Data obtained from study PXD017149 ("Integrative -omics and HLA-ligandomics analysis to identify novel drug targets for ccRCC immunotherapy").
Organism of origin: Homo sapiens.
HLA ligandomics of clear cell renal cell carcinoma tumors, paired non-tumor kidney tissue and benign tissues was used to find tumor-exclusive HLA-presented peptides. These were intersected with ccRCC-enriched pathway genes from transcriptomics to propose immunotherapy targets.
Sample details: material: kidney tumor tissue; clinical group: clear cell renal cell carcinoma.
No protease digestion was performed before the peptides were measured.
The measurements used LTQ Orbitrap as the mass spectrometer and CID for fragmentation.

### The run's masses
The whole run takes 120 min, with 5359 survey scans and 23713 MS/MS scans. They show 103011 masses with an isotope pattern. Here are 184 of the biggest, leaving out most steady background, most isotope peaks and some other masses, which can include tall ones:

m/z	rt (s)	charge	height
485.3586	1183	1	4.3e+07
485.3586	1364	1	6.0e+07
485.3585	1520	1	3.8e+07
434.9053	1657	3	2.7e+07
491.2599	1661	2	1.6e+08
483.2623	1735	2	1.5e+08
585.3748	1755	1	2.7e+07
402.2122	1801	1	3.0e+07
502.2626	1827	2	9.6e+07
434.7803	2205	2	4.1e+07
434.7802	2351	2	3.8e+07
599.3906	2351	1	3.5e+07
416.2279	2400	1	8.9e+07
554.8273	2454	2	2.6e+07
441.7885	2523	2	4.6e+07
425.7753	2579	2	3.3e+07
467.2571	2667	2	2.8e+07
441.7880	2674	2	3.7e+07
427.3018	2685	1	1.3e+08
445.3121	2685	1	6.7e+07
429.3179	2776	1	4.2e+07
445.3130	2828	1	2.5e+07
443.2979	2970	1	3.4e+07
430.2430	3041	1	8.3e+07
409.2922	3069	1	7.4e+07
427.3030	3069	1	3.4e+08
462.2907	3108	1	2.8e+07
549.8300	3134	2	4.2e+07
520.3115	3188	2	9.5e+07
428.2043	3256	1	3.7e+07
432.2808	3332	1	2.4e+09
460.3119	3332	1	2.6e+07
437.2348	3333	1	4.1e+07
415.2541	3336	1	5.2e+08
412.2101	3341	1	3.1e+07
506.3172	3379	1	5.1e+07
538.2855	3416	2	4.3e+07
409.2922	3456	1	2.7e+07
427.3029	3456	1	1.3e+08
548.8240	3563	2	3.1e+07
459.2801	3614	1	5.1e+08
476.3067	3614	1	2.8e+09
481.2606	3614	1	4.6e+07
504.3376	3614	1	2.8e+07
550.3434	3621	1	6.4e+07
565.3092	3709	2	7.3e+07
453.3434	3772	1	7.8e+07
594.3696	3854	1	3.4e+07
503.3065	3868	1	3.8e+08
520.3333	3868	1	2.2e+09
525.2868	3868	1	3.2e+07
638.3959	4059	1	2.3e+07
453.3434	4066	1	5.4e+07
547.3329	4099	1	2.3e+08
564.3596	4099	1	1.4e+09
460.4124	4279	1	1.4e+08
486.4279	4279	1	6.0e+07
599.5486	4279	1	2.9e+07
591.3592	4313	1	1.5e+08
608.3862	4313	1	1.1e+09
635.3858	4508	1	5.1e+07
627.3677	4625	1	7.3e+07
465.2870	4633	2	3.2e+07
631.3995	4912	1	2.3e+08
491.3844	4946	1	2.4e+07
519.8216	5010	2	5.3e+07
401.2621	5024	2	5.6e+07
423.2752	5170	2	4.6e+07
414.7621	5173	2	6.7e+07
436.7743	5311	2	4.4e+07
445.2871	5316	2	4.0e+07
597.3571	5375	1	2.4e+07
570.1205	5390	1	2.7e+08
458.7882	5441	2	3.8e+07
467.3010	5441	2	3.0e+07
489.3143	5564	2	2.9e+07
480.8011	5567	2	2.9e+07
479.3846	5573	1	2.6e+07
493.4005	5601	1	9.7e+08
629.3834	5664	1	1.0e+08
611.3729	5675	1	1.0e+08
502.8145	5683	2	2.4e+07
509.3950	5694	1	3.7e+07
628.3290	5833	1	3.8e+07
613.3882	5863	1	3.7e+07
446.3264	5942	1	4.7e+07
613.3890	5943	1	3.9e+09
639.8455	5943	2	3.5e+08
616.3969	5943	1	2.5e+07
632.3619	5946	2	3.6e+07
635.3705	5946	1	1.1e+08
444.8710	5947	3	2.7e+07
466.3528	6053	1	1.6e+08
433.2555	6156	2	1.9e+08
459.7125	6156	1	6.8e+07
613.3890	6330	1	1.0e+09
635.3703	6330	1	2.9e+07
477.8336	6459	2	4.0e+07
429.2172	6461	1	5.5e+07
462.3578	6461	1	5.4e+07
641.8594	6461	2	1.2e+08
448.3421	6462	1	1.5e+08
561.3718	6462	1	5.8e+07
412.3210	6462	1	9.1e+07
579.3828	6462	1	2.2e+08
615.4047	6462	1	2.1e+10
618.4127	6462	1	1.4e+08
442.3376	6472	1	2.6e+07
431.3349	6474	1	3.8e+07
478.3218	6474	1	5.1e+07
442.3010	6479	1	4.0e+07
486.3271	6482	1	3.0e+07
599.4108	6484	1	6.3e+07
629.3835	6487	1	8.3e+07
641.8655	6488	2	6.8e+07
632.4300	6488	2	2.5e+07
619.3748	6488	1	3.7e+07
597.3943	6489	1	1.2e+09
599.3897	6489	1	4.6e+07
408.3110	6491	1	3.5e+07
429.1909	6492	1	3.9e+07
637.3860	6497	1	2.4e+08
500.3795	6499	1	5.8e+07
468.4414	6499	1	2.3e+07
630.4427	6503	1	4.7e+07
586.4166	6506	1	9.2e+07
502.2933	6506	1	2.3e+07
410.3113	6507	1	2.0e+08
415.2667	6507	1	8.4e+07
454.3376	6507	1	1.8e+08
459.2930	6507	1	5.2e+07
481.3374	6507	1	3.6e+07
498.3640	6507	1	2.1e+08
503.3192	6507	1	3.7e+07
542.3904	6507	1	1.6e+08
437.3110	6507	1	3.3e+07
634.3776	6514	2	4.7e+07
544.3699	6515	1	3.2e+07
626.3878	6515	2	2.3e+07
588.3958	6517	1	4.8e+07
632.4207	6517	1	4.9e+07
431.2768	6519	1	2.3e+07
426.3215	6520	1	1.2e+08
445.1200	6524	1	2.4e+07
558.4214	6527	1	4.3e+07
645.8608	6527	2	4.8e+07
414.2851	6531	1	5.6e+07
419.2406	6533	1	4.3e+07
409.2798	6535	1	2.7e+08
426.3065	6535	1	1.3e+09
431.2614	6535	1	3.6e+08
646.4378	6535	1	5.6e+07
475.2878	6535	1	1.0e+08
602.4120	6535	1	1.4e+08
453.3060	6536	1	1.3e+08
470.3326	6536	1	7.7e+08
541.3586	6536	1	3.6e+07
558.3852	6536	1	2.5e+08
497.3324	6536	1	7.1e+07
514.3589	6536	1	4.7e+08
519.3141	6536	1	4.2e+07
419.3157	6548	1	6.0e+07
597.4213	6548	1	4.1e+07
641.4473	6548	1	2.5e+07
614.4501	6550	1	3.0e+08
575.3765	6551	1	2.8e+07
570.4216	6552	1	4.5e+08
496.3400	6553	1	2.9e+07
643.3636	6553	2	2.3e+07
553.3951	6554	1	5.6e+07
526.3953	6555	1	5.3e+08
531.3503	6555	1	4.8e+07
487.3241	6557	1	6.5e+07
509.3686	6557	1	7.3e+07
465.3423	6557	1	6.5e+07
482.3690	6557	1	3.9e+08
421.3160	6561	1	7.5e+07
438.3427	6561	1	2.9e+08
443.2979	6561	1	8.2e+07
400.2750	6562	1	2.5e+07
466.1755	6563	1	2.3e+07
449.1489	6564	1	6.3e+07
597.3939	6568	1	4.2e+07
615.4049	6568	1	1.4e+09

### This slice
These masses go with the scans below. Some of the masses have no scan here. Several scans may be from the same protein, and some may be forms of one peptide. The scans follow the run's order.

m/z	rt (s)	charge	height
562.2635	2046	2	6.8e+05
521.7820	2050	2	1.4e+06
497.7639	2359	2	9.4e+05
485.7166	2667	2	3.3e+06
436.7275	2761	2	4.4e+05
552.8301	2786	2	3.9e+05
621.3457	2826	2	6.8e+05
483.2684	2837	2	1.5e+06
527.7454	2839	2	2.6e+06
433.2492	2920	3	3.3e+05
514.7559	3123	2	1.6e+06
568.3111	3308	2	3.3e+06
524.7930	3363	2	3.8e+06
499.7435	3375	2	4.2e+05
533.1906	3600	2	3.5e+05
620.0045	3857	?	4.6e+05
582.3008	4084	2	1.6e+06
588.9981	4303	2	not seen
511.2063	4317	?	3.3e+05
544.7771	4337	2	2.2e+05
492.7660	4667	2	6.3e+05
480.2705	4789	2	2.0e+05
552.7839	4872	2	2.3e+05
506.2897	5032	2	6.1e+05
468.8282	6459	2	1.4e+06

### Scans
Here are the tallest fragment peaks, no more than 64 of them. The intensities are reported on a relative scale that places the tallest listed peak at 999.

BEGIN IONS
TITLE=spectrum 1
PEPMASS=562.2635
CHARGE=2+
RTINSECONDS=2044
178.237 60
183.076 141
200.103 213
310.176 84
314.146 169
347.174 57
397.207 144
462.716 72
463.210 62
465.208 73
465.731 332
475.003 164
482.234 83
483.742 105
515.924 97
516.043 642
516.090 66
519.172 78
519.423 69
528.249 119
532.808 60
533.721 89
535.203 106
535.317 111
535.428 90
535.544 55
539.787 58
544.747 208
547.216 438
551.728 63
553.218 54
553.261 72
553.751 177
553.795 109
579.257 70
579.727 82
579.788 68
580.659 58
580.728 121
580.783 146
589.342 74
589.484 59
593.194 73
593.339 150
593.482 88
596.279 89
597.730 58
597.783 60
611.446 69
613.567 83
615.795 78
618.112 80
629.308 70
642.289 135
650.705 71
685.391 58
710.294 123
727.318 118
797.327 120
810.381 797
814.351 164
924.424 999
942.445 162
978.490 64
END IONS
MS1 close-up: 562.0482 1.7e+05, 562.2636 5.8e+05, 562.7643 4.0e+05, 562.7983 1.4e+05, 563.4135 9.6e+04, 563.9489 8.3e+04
Potential peptides:
  AQNPANMSKY	almost certain, 99%
From: Hsc70-interacting protein (ST13, P50502) (or a close relative)
Fragment assignments: b2-17 183.076, b2 200.103, y2 310.176, b3 314.146, MSK internal 347.174, y3 397.207, y8(2+) 462.716, b9-17(2+) 463.210, b5-17 465.208, b5 482.234, y4 528.249, parent-18(2+) 553.261, parent-17(2+) 553.751, b6-17 579.257, b6 596.279, PANMSK internal 629.308, y5 642.289, b7-17 710.294, b7 727.318, b8-17 797.327, y7 810.381, b8 814.351, y8 924.424, b9 942.445

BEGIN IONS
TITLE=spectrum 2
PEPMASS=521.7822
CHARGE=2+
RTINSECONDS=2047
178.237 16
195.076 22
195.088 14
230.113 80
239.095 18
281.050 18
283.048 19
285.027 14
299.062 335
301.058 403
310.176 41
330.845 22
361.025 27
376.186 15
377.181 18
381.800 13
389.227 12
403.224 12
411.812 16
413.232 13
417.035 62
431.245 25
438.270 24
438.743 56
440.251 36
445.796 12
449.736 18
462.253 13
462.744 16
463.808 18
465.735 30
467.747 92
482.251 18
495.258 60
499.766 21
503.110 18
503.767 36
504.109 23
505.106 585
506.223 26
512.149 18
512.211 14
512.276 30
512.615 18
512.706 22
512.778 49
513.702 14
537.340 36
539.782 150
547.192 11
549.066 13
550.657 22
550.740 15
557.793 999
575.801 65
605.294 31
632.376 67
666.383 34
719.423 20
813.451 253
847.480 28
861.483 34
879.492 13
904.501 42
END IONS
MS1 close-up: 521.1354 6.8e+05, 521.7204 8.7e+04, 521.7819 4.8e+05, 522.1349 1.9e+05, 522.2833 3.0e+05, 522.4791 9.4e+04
Potential peptides:
  TQFEVKKY	almost certain, 99%
From: Complement C4-A (C4A, P0C0L4) (or a close relative)
Fragment assignments: b2 230.113, y2 310.176, b3 377.181, b7(2+) 431.245, y3 438.270, y7-18(2+) 462.253, y7-17(2+) 462.744, b4 506.223, parent-18(2+) 512.778, y4 537.340, b5 605.294, y5 666.383, y6 813.451, b7 861.483

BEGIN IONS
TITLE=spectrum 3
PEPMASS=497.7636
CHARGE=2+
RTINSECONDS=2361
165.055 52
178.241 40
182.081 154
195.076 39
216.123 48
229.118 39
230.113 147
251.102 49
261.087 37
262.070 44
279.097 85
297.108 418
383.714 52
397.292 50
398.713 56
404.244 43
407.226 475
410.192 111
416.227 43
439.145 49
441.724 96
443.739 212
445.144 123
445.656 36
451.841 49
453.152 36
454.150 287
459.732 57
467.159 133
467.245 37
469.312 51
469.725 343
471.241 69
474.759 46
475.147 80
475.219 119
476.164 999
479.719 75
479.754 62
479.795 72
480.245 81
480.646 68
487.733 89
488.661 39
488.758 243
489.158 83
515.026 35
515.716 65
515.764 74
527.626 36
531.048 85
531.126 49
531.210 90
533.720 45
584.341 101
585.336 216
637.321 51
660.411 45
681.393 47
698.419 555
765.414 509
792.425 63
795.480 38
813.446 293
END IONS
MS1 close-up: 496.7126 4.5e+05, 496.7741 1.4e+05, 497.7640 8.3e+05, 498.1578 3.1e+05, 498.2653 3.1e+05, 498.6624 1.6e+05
Potential peptides:
  TQKQVLDY	almost certain, 98%
From: FERM, ARHGEF and pleckstrin domain-containing protein 1 (FARP1, Q9Y4F1)
Fragment assignments: y1 182.081, LD internal 229.118, b2 230.113, y2-18 279.097, y2 297.108, b7-17(2+) 398.713, b7(2+) 407.226, y3 410.192, KQVL internal 469.312, parent-18(2+) 488.758, b5 585.336, y5 637.321, b6-17 681.393, b6 698.419, y6 765.414, b7 813.446

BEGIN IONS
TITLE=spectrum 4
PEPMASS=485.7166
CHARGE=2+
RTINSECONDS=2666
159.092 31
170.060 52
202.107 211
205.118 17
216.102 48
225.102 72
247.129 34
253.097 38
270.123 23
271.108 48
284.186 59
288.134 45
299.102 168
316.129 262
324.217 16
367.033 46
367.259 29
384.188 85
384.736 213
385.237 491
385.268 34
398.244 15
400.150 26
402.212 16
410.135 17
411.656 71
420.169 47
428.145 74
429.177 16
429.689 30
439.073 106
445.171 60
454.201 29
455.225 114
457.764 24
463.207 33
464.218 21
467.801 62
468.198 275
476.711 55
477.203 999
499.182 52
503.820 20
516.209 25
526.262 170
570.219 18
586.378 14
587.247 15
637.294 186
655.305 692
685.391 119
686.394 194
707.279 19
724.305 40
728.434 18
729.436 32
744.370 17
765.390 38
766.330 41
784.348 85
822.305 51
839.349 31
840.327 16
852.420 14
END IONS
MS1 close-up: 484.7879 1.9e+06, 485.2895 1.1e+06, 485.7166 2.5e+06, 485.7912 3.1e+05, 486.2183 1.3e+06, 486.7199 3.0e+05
Potential peptides:
  WEEAAHDL	almost certain, 99%
From: Hsc70-interacting protein (ST13, P50502) (or a close relative)
Fragment assignments: Imm-W 159.092, y2 247.129, a2 288.134, b2 316.129, y3 384.188, b7(2+) 420.169, b3 445.171, y4 455.225, parent-18(2+) 476.711, parent-17(2+) 477.203, b4 516.209, y5 526.262, b5 587.247, y6-18 637.294, y6 655.305, b6 724.305, y7-18 766.330, y7 784.348

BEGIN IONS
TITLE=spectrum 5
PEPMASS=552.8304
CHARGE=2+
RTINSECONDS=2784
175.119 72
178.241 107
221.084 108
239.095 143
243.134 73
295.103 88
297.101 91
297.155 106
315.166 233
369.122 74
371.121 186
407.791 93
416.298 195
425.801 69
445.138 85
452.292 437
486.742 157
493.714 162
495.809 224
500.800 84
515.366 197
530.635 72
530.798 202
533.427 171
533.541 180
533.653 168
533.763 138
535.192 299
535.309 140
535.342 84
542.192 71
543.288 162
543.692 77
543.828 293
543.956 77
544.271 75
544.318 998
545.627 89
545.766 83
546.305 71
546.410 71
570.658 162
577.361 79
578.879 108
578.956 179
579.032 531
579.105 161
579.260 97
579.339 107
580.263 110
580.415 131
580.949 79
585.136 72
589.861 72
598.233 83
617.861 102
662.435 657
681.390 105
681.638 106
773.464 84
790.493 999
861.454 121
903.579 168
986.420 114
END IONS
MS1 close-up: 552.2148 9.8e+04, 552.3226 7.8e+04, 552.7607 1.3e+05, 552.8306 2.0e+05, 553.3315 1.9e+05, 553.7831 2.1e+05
Potential peptides:
  NSIQFVIKR	almost certain, 99%
From: General transcription factor II-I repeat domain-containing protein 1 (GTF2IRD1, Q9UHL9)
Fragment assignments: y1 175.119, b3-18 297.155, b3 315.166, y3 416.298, y7(2+) 452.292, y8(2+) 495.809, y4 515.366, parent-18(2+) 543.828, parent-17(2+) 544.318, y5 662.435, y6-17 773.464, y6 790.493, y7 903.579

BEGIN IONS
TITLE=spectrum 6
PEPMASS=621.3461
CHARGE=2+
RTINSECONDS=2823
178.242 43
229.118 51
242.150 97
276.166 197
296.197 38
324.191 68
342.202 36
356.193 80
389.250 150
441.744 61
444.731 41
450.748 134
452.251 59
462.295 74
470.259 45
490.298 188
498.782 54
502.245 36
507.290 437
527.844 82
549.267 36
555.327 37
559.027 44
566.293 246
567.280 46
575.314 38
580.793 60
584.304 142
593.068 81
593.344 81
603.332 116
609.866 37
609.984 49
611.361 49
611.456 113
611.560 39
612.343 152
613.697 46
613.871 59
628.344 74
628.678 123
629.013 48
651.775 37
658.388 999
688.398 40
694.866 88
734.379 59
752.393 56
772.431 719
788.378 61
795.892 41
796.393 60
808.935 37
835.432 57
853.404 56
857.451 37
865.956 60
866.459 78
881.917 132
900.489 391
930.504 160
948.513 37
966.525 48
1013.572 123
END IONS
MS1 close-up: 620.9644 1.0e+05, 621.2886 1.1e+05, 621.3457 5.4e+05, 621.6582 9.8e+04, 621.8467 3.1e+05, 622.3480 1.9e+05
Potential peptides:
  EVIQNPATITR	almost certain, 99%
From: E3 ubiquitin-protein ligase ARIH1 (ARIH1, Q9Y4X5)
Fragment assignments: b2 229.118, IQ internal 242.150, y2 276.166, b3-18 324.191, b3 342.202, IQN internal 356.193, y3 389.250, y8-18(2+) 441.744, y8(2+) 450.748, b4-18 452.251, b4 470.259, y4 490.298, y9(2+) 507.290, b5-18 566.293, b5-17 567.280, b5 584.304, parent-18(2+) 612.343, y6 658.388, b7-18 734.379, b7 752.393, y7 772.431, b8-18 835.432, y8 900.489, b9-18 948.513, b9 966.525, y9 1013.572

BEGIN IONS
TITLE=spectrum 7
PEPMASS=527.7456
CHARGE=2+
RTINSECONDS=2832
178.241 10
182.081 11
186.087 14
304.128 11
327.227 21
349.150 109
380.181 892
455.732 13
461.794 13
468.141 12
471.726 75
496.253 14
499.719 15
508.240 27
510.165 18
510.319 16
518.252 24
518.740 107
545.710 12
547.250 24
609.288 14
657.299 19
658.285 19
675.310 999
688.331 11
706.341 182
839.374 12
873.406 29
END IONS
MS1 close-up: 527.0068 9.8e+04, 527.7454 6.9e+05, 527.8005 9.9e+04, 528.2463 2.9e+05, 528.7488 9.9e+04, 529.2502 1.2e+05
Potential peptides:
  GQYPTQPTY	almost certain, 99%
From: DAZ-associated protein 2 (DAZAP2, Q15038)
Fragment assignments: y1 182.081, b2 186.087, b3 349.150, y3 380.181, y4 508.240, parent-18(2+) 518.740, b5 547.250, y5 609.288, b6-18 657.299, b6-17 658.285, b6 675.310, y6-18 688.331, y6 706.341, b8 873.406

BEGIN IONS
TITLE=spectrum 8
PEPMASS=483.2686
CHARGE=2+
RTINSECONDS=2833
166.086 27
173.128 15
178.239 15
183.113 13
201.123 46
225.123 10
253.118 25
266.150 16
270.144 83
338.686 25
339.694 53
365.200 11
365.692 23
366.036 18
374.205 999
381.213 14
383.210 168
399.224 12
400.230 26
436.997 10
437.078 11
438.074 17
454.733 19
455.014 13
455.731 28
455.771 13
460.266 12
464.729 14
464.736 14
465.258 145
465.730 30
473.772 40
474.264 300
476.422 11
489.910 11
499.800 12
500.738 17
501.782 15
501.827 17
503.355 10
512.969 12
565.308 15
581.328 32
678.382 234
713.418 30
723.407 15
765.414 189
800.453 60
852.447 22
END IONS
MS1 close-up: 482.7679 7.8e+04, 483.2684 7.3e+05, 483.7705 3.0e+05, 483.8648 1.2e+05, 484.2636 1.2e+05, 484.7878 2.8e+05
Potential peptides:
  LSSPVTKSF	almost certain, 99%
From: Immunoglobulin kappa constant (IGKC, P01834) (or a close relative)
Fragment assignments: y1 166.086, a2 173.128, b2-18 183.113, b2 201.123, y2 253.118, b3-18 270.144, y6(2+) 339.694, y7-18(2+) 374.205, y3 381.213, y7(2+) 383.210, parent-18(2+) 474.264, y5 581.328, y6 678.382, b7 713.418, y7 765.414, b8 800.453, y8 852.447

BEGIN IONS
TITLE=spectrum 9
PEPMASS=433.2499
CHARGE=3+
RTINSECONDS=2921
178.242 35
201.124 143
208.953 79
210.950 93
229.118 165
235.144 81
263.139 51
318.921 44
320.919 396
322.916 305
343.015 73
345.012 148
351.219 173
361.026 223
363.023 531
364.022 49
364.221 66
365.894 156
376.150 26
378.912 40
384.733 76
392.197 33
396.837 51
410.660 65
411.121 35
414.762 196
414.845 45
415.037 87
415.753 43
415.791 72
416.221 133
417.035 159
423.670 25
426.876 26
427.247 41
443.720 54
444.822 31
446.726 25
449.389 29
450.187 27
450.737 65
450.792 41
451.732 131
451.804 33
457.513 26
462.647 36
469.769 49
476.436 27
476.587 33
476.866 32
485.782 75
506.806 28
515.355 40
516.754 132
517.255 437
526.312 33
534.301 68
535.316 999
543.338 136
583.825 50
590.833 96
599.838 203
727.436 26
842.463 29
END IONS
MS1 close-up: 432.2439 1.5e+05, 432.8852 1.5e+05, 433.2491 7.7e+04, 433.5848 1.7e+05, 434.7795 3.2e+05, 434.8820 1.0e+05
Potential peptides:
  VEVKDPDGKVVL	almost certain, 99%
From: Transmembrane emp24 domain-containing protein 4 (TMED4, Q7Z7H5)
Fragment assignments: a2 201.124, b2 229.118, y7(2+) 364.221, b7(2+) 392.197, parent-18(3+) 427.247, y9(2+) 485.782, y5 515.355, y10-18(2+) 526.312, y10(2+) 535.316, b11(2+) 583.825, y11-18(2+) 590.833, y11(2+) 599.838, y7 727.436, y8 842.463

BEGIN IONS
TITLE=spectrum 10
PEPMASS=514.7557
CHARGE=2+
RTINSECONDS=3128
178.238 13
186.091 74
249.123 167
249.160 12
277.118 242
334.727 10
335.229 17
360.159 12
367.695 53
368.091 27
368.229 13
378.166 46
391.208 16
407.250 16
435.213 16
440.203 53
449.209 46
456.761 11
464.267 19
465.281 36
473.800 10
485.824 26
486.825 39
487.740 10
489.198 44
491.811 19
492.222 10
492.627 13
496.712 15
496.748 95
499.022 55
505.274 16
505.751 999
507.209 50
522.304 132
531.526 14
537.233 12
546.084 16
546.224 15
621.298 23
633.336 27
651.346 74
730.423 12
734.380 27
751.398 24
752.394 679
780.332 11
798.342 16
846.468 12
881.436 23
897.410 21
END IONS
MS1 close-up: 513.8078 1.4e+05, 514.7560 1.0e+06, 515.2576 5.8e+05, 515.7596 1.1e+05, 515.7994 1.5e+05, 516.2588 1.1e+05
Potential peptides:
  FETEGPHVL	almost certain, 99%
From: Complement C4-A (C4A, P0C0L4) (or a close relative)
Fragment assignments: a2 249.123, b2 277.118, b3-18 360.159, y7-18(2+) 367.695, y3 368.229, b3 378.166, GPHV internal 391.208, b8-18(2+) 440.203, b8(2+) 449.209, y4 465.281, b4-18 489.198, parent-18(2+) 505.751, b4 507.209, y5 522.304, b5-18 546.224, y6-18 633.336, y6 651.346, y7-18 734.380, y7 752.394, b7-18 780.332, b7 798.342, y8 881.436, b8 897.410

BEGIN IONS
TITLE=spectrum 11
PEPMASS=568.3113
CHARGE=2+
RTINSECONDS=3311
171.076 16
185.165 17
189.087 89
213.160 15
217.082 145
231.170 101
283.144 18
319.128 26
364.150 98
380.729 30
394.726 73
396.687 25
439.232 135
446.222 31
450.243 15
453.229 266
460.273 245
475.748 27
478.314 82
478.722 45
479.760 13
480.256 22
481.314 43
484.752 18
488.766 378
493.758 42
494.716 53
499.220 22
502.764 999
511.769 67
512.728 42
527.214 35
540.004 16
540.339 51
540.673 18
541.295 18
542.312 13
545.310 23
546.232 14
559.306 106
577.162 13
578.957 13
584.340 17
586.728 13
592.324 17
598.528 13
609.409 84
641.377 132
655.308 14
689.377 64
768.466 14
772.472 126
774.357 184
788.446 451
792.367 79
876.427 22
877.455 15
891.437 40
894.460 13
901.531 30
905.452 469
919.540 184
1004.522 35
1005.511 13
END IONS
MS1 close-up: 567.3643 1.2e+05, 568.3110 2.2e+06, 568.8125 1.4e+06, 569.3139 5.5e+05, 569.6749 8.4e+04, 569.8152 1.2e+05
Potential peptides:
  SEFYKHIVL	almost certain, 99%
From: Actin-related protein 2 (ACTR2, P61160)
Fragment assignments: a2 189.087, y2-18 213.160, b2 217.082, y2 231.170, b3 364.150, b6(2+) 396.687, FYK internal 439.232, b7(2+) 453.229, y7(2+) 460.273, KHIV internal 478.314, y4 481.314, b8-18(2+) 493.758, a4 499.220, b8(2+) 502.764, b4 527.214, YKHI internal 542.312, parent-18(2+) 559.306, y5 609.409, b5 655.308, y6 772.472, b6-18 774.357, b6 792.367, a7 877.455, b7 905.452, y7 919.540, b8 1004.522

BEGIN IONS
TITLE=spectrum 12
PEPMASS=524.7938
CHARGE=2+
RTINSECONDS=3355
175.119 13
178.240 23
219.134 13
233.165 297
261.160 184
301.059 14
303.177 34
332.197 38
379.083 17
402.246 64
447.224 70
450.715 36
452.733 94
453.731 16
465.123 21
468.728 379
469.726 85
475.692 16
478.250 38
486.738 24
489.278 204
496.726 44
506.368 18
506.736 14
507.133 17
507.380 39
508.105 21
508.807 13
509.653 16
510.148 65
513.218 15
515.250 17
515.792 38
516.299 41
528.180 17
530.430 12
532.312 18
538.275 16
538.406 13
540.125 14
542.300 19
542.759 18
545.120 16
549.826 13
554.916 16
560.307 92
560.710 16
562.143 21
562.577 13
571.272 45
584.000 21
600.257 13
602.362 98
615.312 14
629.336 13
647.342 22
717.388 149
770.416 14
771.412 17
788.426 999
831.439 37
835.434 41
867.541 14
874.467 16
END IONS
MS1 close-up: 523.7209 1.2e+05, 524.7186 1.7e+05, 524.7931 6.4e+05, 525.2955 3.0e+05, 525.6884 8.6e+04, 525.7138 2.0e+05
Potential peptides:
  FLIDASQRV	highly likely, 95%
From: Collagen alpha-5(VI) chain (COL6A5, A8TX70)
Fragment assignments: a2 233.165, b2 261.160, y3 402.246, parent-18(2+) 515.792, a5 532.312, b5-18 542.300, b5 560.307, b6-18 629.336, b6 647.342, y7-18 770.416, y7 788.426

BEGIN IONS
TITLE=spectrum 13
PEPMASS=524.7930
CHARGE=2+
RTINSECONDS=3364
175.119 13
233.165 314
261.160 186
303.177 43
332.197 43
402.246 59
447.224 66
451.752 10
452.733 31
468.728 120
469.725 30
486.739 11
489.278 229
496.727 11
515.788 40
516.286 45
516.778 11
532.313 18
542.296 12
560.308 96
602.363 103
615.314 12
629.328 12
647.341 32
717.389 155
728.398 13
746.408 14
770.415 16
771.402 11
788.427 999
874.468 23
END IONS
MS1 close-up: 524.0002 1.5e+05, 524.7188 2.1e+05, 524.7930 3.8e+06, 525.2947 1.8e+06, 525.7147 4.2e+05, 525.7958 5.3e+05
The same precursor as scan 12 and at about the same time. Shared peaks include scan 12's b2, b5, b6, y3 and y7.
Potential peptides:
  FLIDASQRV	almost certain, 98%
From: Collagen alpha-5(VI) chain (COL6A5, A8TX70)
Fragment assignments: a2 233.165, b2 261.160, y3 402.246, parent-18(2+) 515.788, parent-18(2+) isotope 516.286, a5 532.313, b5-18 542.296, b5 560.308, b6-18 629.328, b6 647.341, y7-18 770.415, y7-17 771.402, y7 788.427

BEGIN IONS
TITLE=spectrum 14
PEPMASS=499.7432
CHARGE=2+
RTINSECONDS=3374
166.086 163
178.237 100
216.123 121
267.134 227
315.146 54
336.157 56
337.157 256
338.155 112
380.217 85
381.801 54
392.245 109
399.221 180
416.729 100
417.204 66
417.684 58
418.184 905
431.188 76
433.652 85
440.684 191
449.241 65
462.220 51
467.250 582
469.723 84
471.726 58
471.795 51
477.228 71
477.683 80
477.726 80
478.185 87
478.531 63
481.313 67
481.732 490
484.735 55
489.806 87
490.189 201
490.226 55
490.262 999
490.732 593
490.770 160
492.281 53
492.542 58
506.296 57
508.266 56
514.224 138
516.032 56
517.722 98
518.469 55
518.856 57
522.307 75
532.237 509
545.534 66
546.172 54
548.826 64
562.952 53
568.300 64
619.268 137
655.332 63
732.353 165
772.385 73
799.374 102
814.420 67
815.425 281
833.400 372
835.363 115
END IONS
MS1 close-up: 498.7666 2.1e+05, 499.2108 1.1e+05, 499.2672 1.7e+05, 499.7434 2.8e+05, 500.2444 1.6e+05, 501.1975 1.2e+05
Potential peptides:
  SQQSTSLTF	highly likely, 85%
  NTTNTSLTF	less likely, 15%
More than one peptide fits the precursor and some of the fragments.
From: FERM, ARHGEF and pleckstrin domain-containing protein 1 (FARP1, Q9Y4F1)
Fragment assignments, taking the likeliest candidate: y1 166.086, y2 267.134, y3 380.217, b4 431.188, y4-18 449.241, y4 467.250, b5-18 514.224, b5 532.237, y5 568.300, b6 619.268, y6 655.332, b7 732.353, b8 833.400

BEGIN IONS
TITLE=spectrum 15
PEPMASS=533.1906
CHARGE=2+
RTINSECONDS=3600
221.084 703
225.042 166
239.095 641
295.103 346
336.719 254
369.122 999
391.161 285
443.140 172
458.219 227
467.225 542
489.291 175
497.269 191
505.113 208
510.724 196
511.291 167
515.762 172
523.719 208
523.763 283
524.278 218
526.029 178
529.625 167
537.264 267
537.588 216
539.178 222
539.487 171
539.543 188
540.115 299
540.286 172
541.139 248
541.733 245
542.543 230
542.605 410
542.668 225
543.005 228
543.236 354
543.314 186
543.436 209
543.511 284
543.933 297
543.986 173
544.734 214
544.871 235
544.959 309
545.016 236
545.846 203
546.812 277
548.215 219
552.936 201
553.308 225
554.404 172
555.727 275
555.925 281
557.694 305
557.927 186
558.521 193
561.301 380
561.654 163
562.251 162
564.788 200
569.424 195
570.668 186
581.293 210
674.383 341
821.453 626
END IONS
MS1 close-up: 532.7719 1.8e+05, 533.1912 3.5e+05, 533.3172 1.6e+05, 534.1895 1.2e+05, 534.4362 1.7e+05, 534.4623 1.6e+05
Potential peptides: unknown

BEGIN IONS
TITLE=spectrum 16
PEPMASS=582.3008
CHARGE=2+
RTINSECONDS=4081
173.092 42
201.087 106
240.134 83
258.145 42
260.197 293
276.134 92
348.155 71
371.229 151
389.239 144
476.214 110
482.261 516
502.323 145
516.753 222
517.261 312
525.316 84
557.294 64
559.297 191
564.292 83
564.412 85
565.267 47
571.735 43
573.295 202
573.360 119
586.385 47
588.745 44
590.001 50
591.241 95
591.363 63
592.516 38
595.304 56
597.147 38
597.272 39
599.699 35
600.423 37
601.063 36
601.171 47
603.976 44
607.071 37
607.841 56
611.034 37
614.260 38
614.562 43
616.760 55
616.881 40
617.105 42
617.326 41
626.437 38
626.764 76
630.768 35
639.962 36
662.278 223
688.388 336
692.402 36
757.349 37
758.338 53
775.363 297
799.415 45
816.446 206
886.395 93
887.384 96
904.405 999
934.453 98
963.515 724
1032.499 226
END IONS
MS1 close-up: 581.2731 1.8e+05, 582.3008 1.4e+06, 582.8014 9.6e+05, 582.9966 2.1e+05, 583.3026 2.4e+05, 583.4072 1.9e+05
Potential peptides:
  AEFQDALEKL	almost certain, 99%
From: Complement C4-A (C4A, P0C0L4) (or a close relative)
Fragment assignments: a2 173.092, b2 201.087, EK-18 internal 240.134, EK internal 258.145, y2 260.197, FQ internal 276.134, b3 348.155, y3-18 371.229, y3 389.239, b4 476.214, y8(2+) 482.261, y4 502.323, b9(2+) 516.753, parent-18(2+) 573.295, y5 573.360, b5 591.241, b6 662.278, y6 688.388, b7-18 757.349, b7-17 758.338, b7 775.363, y7-17 799.415, y7 816.446, b8-18 886.395, b8-17 887.384, b8 904.405, y8 963.515, b9 1032.499

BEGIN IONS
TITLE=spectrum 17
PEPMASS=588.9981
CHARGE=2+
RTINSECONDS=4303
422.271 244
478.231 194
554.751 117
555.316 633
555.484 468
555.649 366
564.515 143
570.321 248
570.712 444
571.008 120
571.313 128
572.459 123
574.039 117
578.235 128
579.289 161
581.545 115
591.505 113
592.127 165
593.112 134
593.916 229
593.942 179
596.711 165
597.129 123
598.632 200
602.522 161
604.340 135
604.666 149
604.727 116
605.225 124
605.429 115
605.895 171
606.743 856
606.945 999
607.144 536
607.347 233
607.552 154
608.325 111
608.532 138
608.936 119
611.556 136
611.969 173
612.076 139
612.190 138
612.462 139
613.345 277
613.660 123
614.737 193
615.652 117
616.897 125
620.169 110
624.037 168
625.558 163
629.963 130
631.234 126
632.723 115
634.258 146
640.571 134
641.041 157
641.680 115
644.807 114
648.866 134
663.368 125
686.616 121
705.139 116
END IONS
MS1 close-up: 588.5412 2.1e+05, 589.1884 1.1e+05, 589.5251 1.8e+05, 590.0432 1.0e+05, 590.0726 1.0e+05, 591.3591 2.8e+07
Potential peptides: none found

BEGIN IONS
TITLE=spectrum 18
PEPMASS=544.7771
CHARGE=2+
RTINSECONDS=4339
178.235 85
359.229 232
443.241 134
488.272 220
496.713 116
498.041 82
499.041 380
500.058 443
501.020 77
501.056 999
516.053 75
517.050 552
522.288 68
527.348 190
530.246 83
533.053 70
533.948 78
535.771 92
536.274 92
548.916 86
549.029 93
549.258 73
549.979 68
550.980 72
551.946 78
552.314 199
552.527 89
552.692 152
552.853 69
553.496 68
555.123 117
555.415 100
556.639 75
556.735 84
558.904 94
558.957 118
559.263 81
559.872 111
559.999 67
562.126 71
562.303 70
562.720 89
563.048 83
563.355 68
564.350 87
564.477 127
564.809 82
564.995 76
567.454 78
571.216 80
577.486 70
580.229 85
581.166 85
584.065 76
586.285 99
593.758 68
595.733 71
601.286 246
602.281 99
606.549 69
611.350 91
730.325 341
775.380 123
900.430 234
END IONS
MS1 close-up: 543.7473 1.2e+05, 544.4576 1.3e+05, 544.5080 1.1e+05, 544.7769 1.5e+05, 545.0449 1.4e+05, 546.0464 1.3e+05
Potential peptides:
  AEITDAEGLGL	highly likely, 90%
  LEAAESEGLGL	less likely, 5%
More than one peptide fits the precursor and some of the fragments.
From: Dynactin subunit 1 (DCTN1, Q14203)
Fragment assignments, taking the likeliest candidate: y4 359.229, y5 488.272, b5 530.246, parent-18(2+) 535.771, parent-18(2+) isotope 536.274, b6 601.286, b7 730.325, y8 775.380, b9 900.430

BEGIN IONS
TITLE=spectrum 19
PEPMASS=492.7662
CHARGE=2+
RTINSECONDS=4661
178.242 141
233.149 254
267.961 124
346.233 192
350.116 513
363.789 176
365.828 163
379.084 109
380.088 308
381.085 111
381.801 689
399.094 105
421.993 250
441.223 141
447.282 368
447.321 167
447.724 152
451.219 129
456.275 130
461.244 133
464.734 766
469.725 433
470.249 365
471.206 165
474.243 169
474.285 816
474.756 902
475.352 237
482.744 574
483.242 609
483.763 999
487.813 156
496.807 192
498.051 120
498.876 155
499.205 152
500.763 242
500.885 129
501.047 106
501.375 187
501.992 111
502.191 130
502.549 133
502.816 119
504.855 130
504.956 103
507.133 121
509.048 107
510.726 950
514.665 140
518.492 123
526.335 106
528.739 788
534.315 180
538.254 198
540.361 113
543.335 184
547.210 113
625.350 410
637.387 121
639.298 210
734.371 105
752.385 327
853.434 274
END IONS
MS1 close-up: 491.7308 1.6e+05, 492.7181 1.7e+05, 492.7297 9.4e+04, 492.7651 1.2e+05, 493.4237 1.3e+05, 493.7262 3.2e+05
Potential peptides:
  YSLSSTLTL	almost certain, 98%
From: Immunoglobulin kappa constant (IGKC, P01834) (or a close relative)
Fragment assignments: y2 233.149, y3 346.233, y4 447.282, b4 451.219, parent-18(2+) 483.763, y5 534.315, b5 538.254, b6 639.298, b7-18 734.371, b7 752.385, b8 853.434

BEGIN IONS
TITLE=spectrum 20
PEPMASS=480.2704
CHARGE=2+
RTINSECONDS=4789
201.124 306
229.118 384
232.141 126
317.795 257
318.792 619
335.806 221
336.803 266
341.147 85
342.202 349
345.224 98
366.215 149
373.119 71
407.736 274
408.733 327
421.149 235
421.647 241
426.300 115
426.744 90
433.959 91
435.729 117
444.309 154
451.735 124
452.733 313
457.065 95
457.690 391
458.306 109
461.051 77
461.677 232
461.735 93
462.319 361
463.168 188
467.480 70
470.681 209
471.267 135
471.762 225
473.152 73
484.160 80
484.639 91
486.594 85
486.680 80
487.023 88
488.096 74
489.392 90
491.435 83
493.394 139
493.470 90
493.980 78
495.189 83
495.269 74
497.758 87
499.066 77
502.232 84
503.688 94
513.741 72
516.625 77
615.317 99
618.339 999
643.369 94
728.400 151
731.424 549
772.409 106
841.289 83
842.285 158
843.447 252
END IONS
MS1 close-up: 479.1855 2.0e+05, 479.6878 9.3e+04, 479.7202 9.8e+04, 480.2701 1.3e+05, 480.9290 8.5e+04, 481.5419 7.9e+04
Potential peptides:
  DLIGCIIGR	almost certain, 99%
From: Poly(rC)-binding protein 2 (PCBP2, Q15366) (or a close relative)
Fragment assignments: a2 201.124, b2 229.118, y2 232.141, b3 342.202, y3 345.224, y7(2+) 366.215, y4 458.306, parent-18(2+) 471.267, parent-17(2+) 471.762, b5 502.232, b6 615.317, y6 618.339, b7 728.400, y7 731.424

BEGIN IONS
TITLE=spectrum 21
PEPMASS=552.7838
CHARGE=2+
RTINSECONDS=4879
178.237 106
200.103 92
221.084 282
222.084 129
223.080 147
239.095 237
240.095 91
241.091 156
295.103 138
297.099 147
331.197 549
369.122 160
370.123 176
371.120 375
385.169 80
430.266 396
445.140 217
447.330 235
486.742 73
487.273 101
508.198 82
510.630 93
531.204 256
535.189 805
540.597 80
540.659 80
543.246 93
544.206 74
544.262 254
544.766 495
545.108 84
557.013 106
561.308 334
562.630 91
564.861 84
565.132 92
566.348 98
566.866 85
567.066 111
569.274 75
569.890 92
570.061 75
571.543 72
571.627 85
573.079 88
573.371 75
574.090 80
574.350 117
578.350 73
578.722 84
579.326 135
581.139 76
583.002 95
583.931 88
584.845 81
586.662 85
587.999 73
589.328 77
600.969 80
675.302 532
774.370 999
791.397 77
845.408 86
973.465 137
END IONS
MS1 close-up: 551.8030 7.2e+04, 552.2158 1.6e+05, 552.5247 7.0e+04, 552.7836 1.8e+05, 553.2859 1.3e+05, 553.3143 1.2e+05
Potential peptides:
  AEITEMVAQL	almost certain, 99%
From: FERM, ARHGEF and pleckstrin domain-containing protein 1 (FARP1, Q9Y4F1)
Fragment assignments: y3 331.197, y4 430.266, b5 544.262, y5 561.308, b6 675.302, b7 774.370, y7 791.397, b8 845.408, b9 973.465

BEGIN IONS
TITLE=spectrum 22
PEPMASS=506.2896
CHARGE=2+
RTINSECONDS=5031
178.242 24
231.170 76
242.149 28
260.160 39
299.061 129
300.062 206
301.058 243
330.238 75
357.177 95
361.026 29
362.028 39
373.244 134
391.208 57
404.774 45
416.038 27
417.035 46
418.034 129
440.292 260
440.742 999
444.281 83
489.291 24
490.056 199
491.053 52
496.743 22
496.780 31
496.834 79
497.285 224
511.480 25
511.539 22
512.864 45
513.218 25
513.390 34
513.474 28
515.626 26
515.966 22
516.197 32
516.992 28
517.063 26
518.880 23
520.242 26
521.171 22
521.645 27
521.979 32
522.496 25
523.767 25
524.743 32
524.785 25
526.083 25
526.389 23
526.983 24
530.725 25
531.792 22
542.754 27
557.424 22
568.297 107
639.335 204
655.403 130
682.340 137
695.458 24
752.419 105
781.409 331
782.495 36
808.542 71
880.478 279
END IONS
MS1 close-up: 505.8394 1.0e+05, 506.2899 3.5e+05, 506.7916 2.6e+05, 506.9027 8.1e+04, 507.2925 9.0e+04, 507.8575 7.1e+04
Potential peptides:
  NEIPVEVVL	almost certain, 99%
From: GMP synthase [glutamine-hydrolyzing] (GMPS, P49915)
Fragment assignments: y2 231.170, y3 330.238, b3 357.177, parent-18(2+) 497.285, y6 655.403, b6 682.340, b7 781.409, b8 880.478

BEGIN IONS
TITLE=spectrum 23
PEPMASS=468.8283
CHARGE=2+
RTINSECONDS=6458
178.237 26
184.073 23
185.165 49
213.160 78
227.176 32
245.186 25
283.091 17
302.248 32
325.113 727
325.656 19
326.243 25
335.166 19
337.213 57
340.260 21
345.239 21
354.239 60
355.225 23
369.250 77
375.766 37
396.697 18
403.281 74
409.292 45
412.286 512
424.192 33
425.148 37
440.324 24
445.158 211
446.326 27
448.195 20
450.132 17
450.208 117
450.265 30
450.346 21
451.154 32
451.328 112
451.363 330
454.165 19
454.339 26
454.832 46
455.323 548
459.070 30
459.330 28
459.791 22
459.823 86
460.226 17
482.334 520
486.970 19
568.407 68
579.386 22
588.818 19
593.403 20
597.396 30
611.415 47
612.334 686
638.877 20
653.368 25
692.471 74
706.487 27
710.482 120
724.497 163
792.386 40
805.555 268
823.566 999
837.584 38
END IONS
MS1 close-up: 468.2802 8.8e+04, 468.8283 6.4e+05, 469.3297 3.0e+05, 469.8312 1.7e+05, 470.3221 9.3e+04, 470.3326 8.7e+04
Potential peptides:
  VILGVPLII	almost certain, 99%
From: Bone marrow stromal antigen 2 (BST2, Q10589)
Fragment assignments: a2 185.165, b2 213.160, y2-18 227.176, y2 245.186, b3 326.243, y3-18 340.260, a5 454.339, y4 455.323, parent-18(2+) 459.823, b5 482.334, b6 579.386, y6 611.415, b7 692.471, y7 724.497, b8 805.555, y8 837.584

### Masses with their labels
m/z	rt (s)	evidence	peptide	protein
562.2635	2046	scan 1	AQNPANMSKY	ST13 (or a close relative)
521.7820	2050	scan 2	TQFEVKKY	C4A (or a close relative)
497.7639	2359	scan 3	TQKQVLDY	FARP1
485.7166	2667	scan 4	WEEAAHDL	ST13 (or a close relative)
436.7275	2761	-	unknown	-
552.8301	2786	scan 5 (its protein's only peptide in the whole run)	NSIQFVIKR	GTF2IRD1 (rests on one peptide)
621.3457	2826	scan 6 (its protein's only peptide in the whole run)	EVIQNPATITR	ARIH1 (rests on one peptide)
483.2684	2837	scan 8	LSSPVTKSF	IGKC (or a close relative)
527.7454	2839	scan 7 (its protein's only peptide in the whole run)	GQYPTQPTY	DAZAP2 (rests on one peptide)
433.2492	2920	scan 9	VEVKDPDGKVVL	TMED4
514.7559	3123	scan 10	FETEGPHVL	C4A (or a close relative)
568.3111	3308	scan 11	SEFYKHIVL	ACTR2
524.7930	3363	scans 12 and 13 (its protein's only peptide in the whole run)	FLIDASQRV	COL6A5 (rests on one peptide)
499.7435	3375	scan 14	SQQSTSLTF	FARP1
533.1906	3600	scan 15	unknown	-
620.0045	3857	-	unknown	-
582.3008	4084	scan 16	AEFQDALEKL	C4A (or a close relative)
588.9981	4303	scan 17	unknown	-
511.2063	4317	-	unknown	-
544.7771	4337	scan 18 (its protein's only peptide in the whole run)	AEITDAEGLGL	DCTN1 (rests on one peptide)
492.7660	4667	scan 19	YSLSSTLTL	IGKC (or a close relative)
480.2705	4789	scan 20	DLIGCIIGR	PCBP2 (or a close relative)
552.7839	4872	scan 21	AEITEMVAQL	FARP1
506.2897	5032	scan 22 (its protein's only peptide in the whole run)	NEIPVEVVL	GMPS (rests on one peptide)
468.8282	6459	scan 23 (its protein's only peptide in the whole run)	VILGVPLII	BST2 (rests on one peptide)

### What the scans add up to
- Scans 1 and 4: 2 peptides of Hsc70-interacting protein (ST13, P50502). These scans cover residues 198-205 and 339-348 of its 369 residues. Each could also come from a close relative.
- Scans 2, 10 and 16: 3 peptides of Complement C4-A (C4A, P0C0L4). These scans cover residues 229-236, 317-326 and 1515-1523 of its 1744 residues. Each could also come from a close relative.
- Scans 3, 14 and 21: 3 peptides of FERM, ARHGEF and pleckstrin domain-containing protein 1 (FARP1, Q9Y4F1). These scans cover residues 343-350, 389-397 and 718-727 of its 1045 residues.
- Scans 8 and 19: 2 peptides of Immunoglobulin kappa constant (IGKC, P01834). These scans cover residues 66-74 and 94-102 of its 107 residues. Each could also come from a close relative.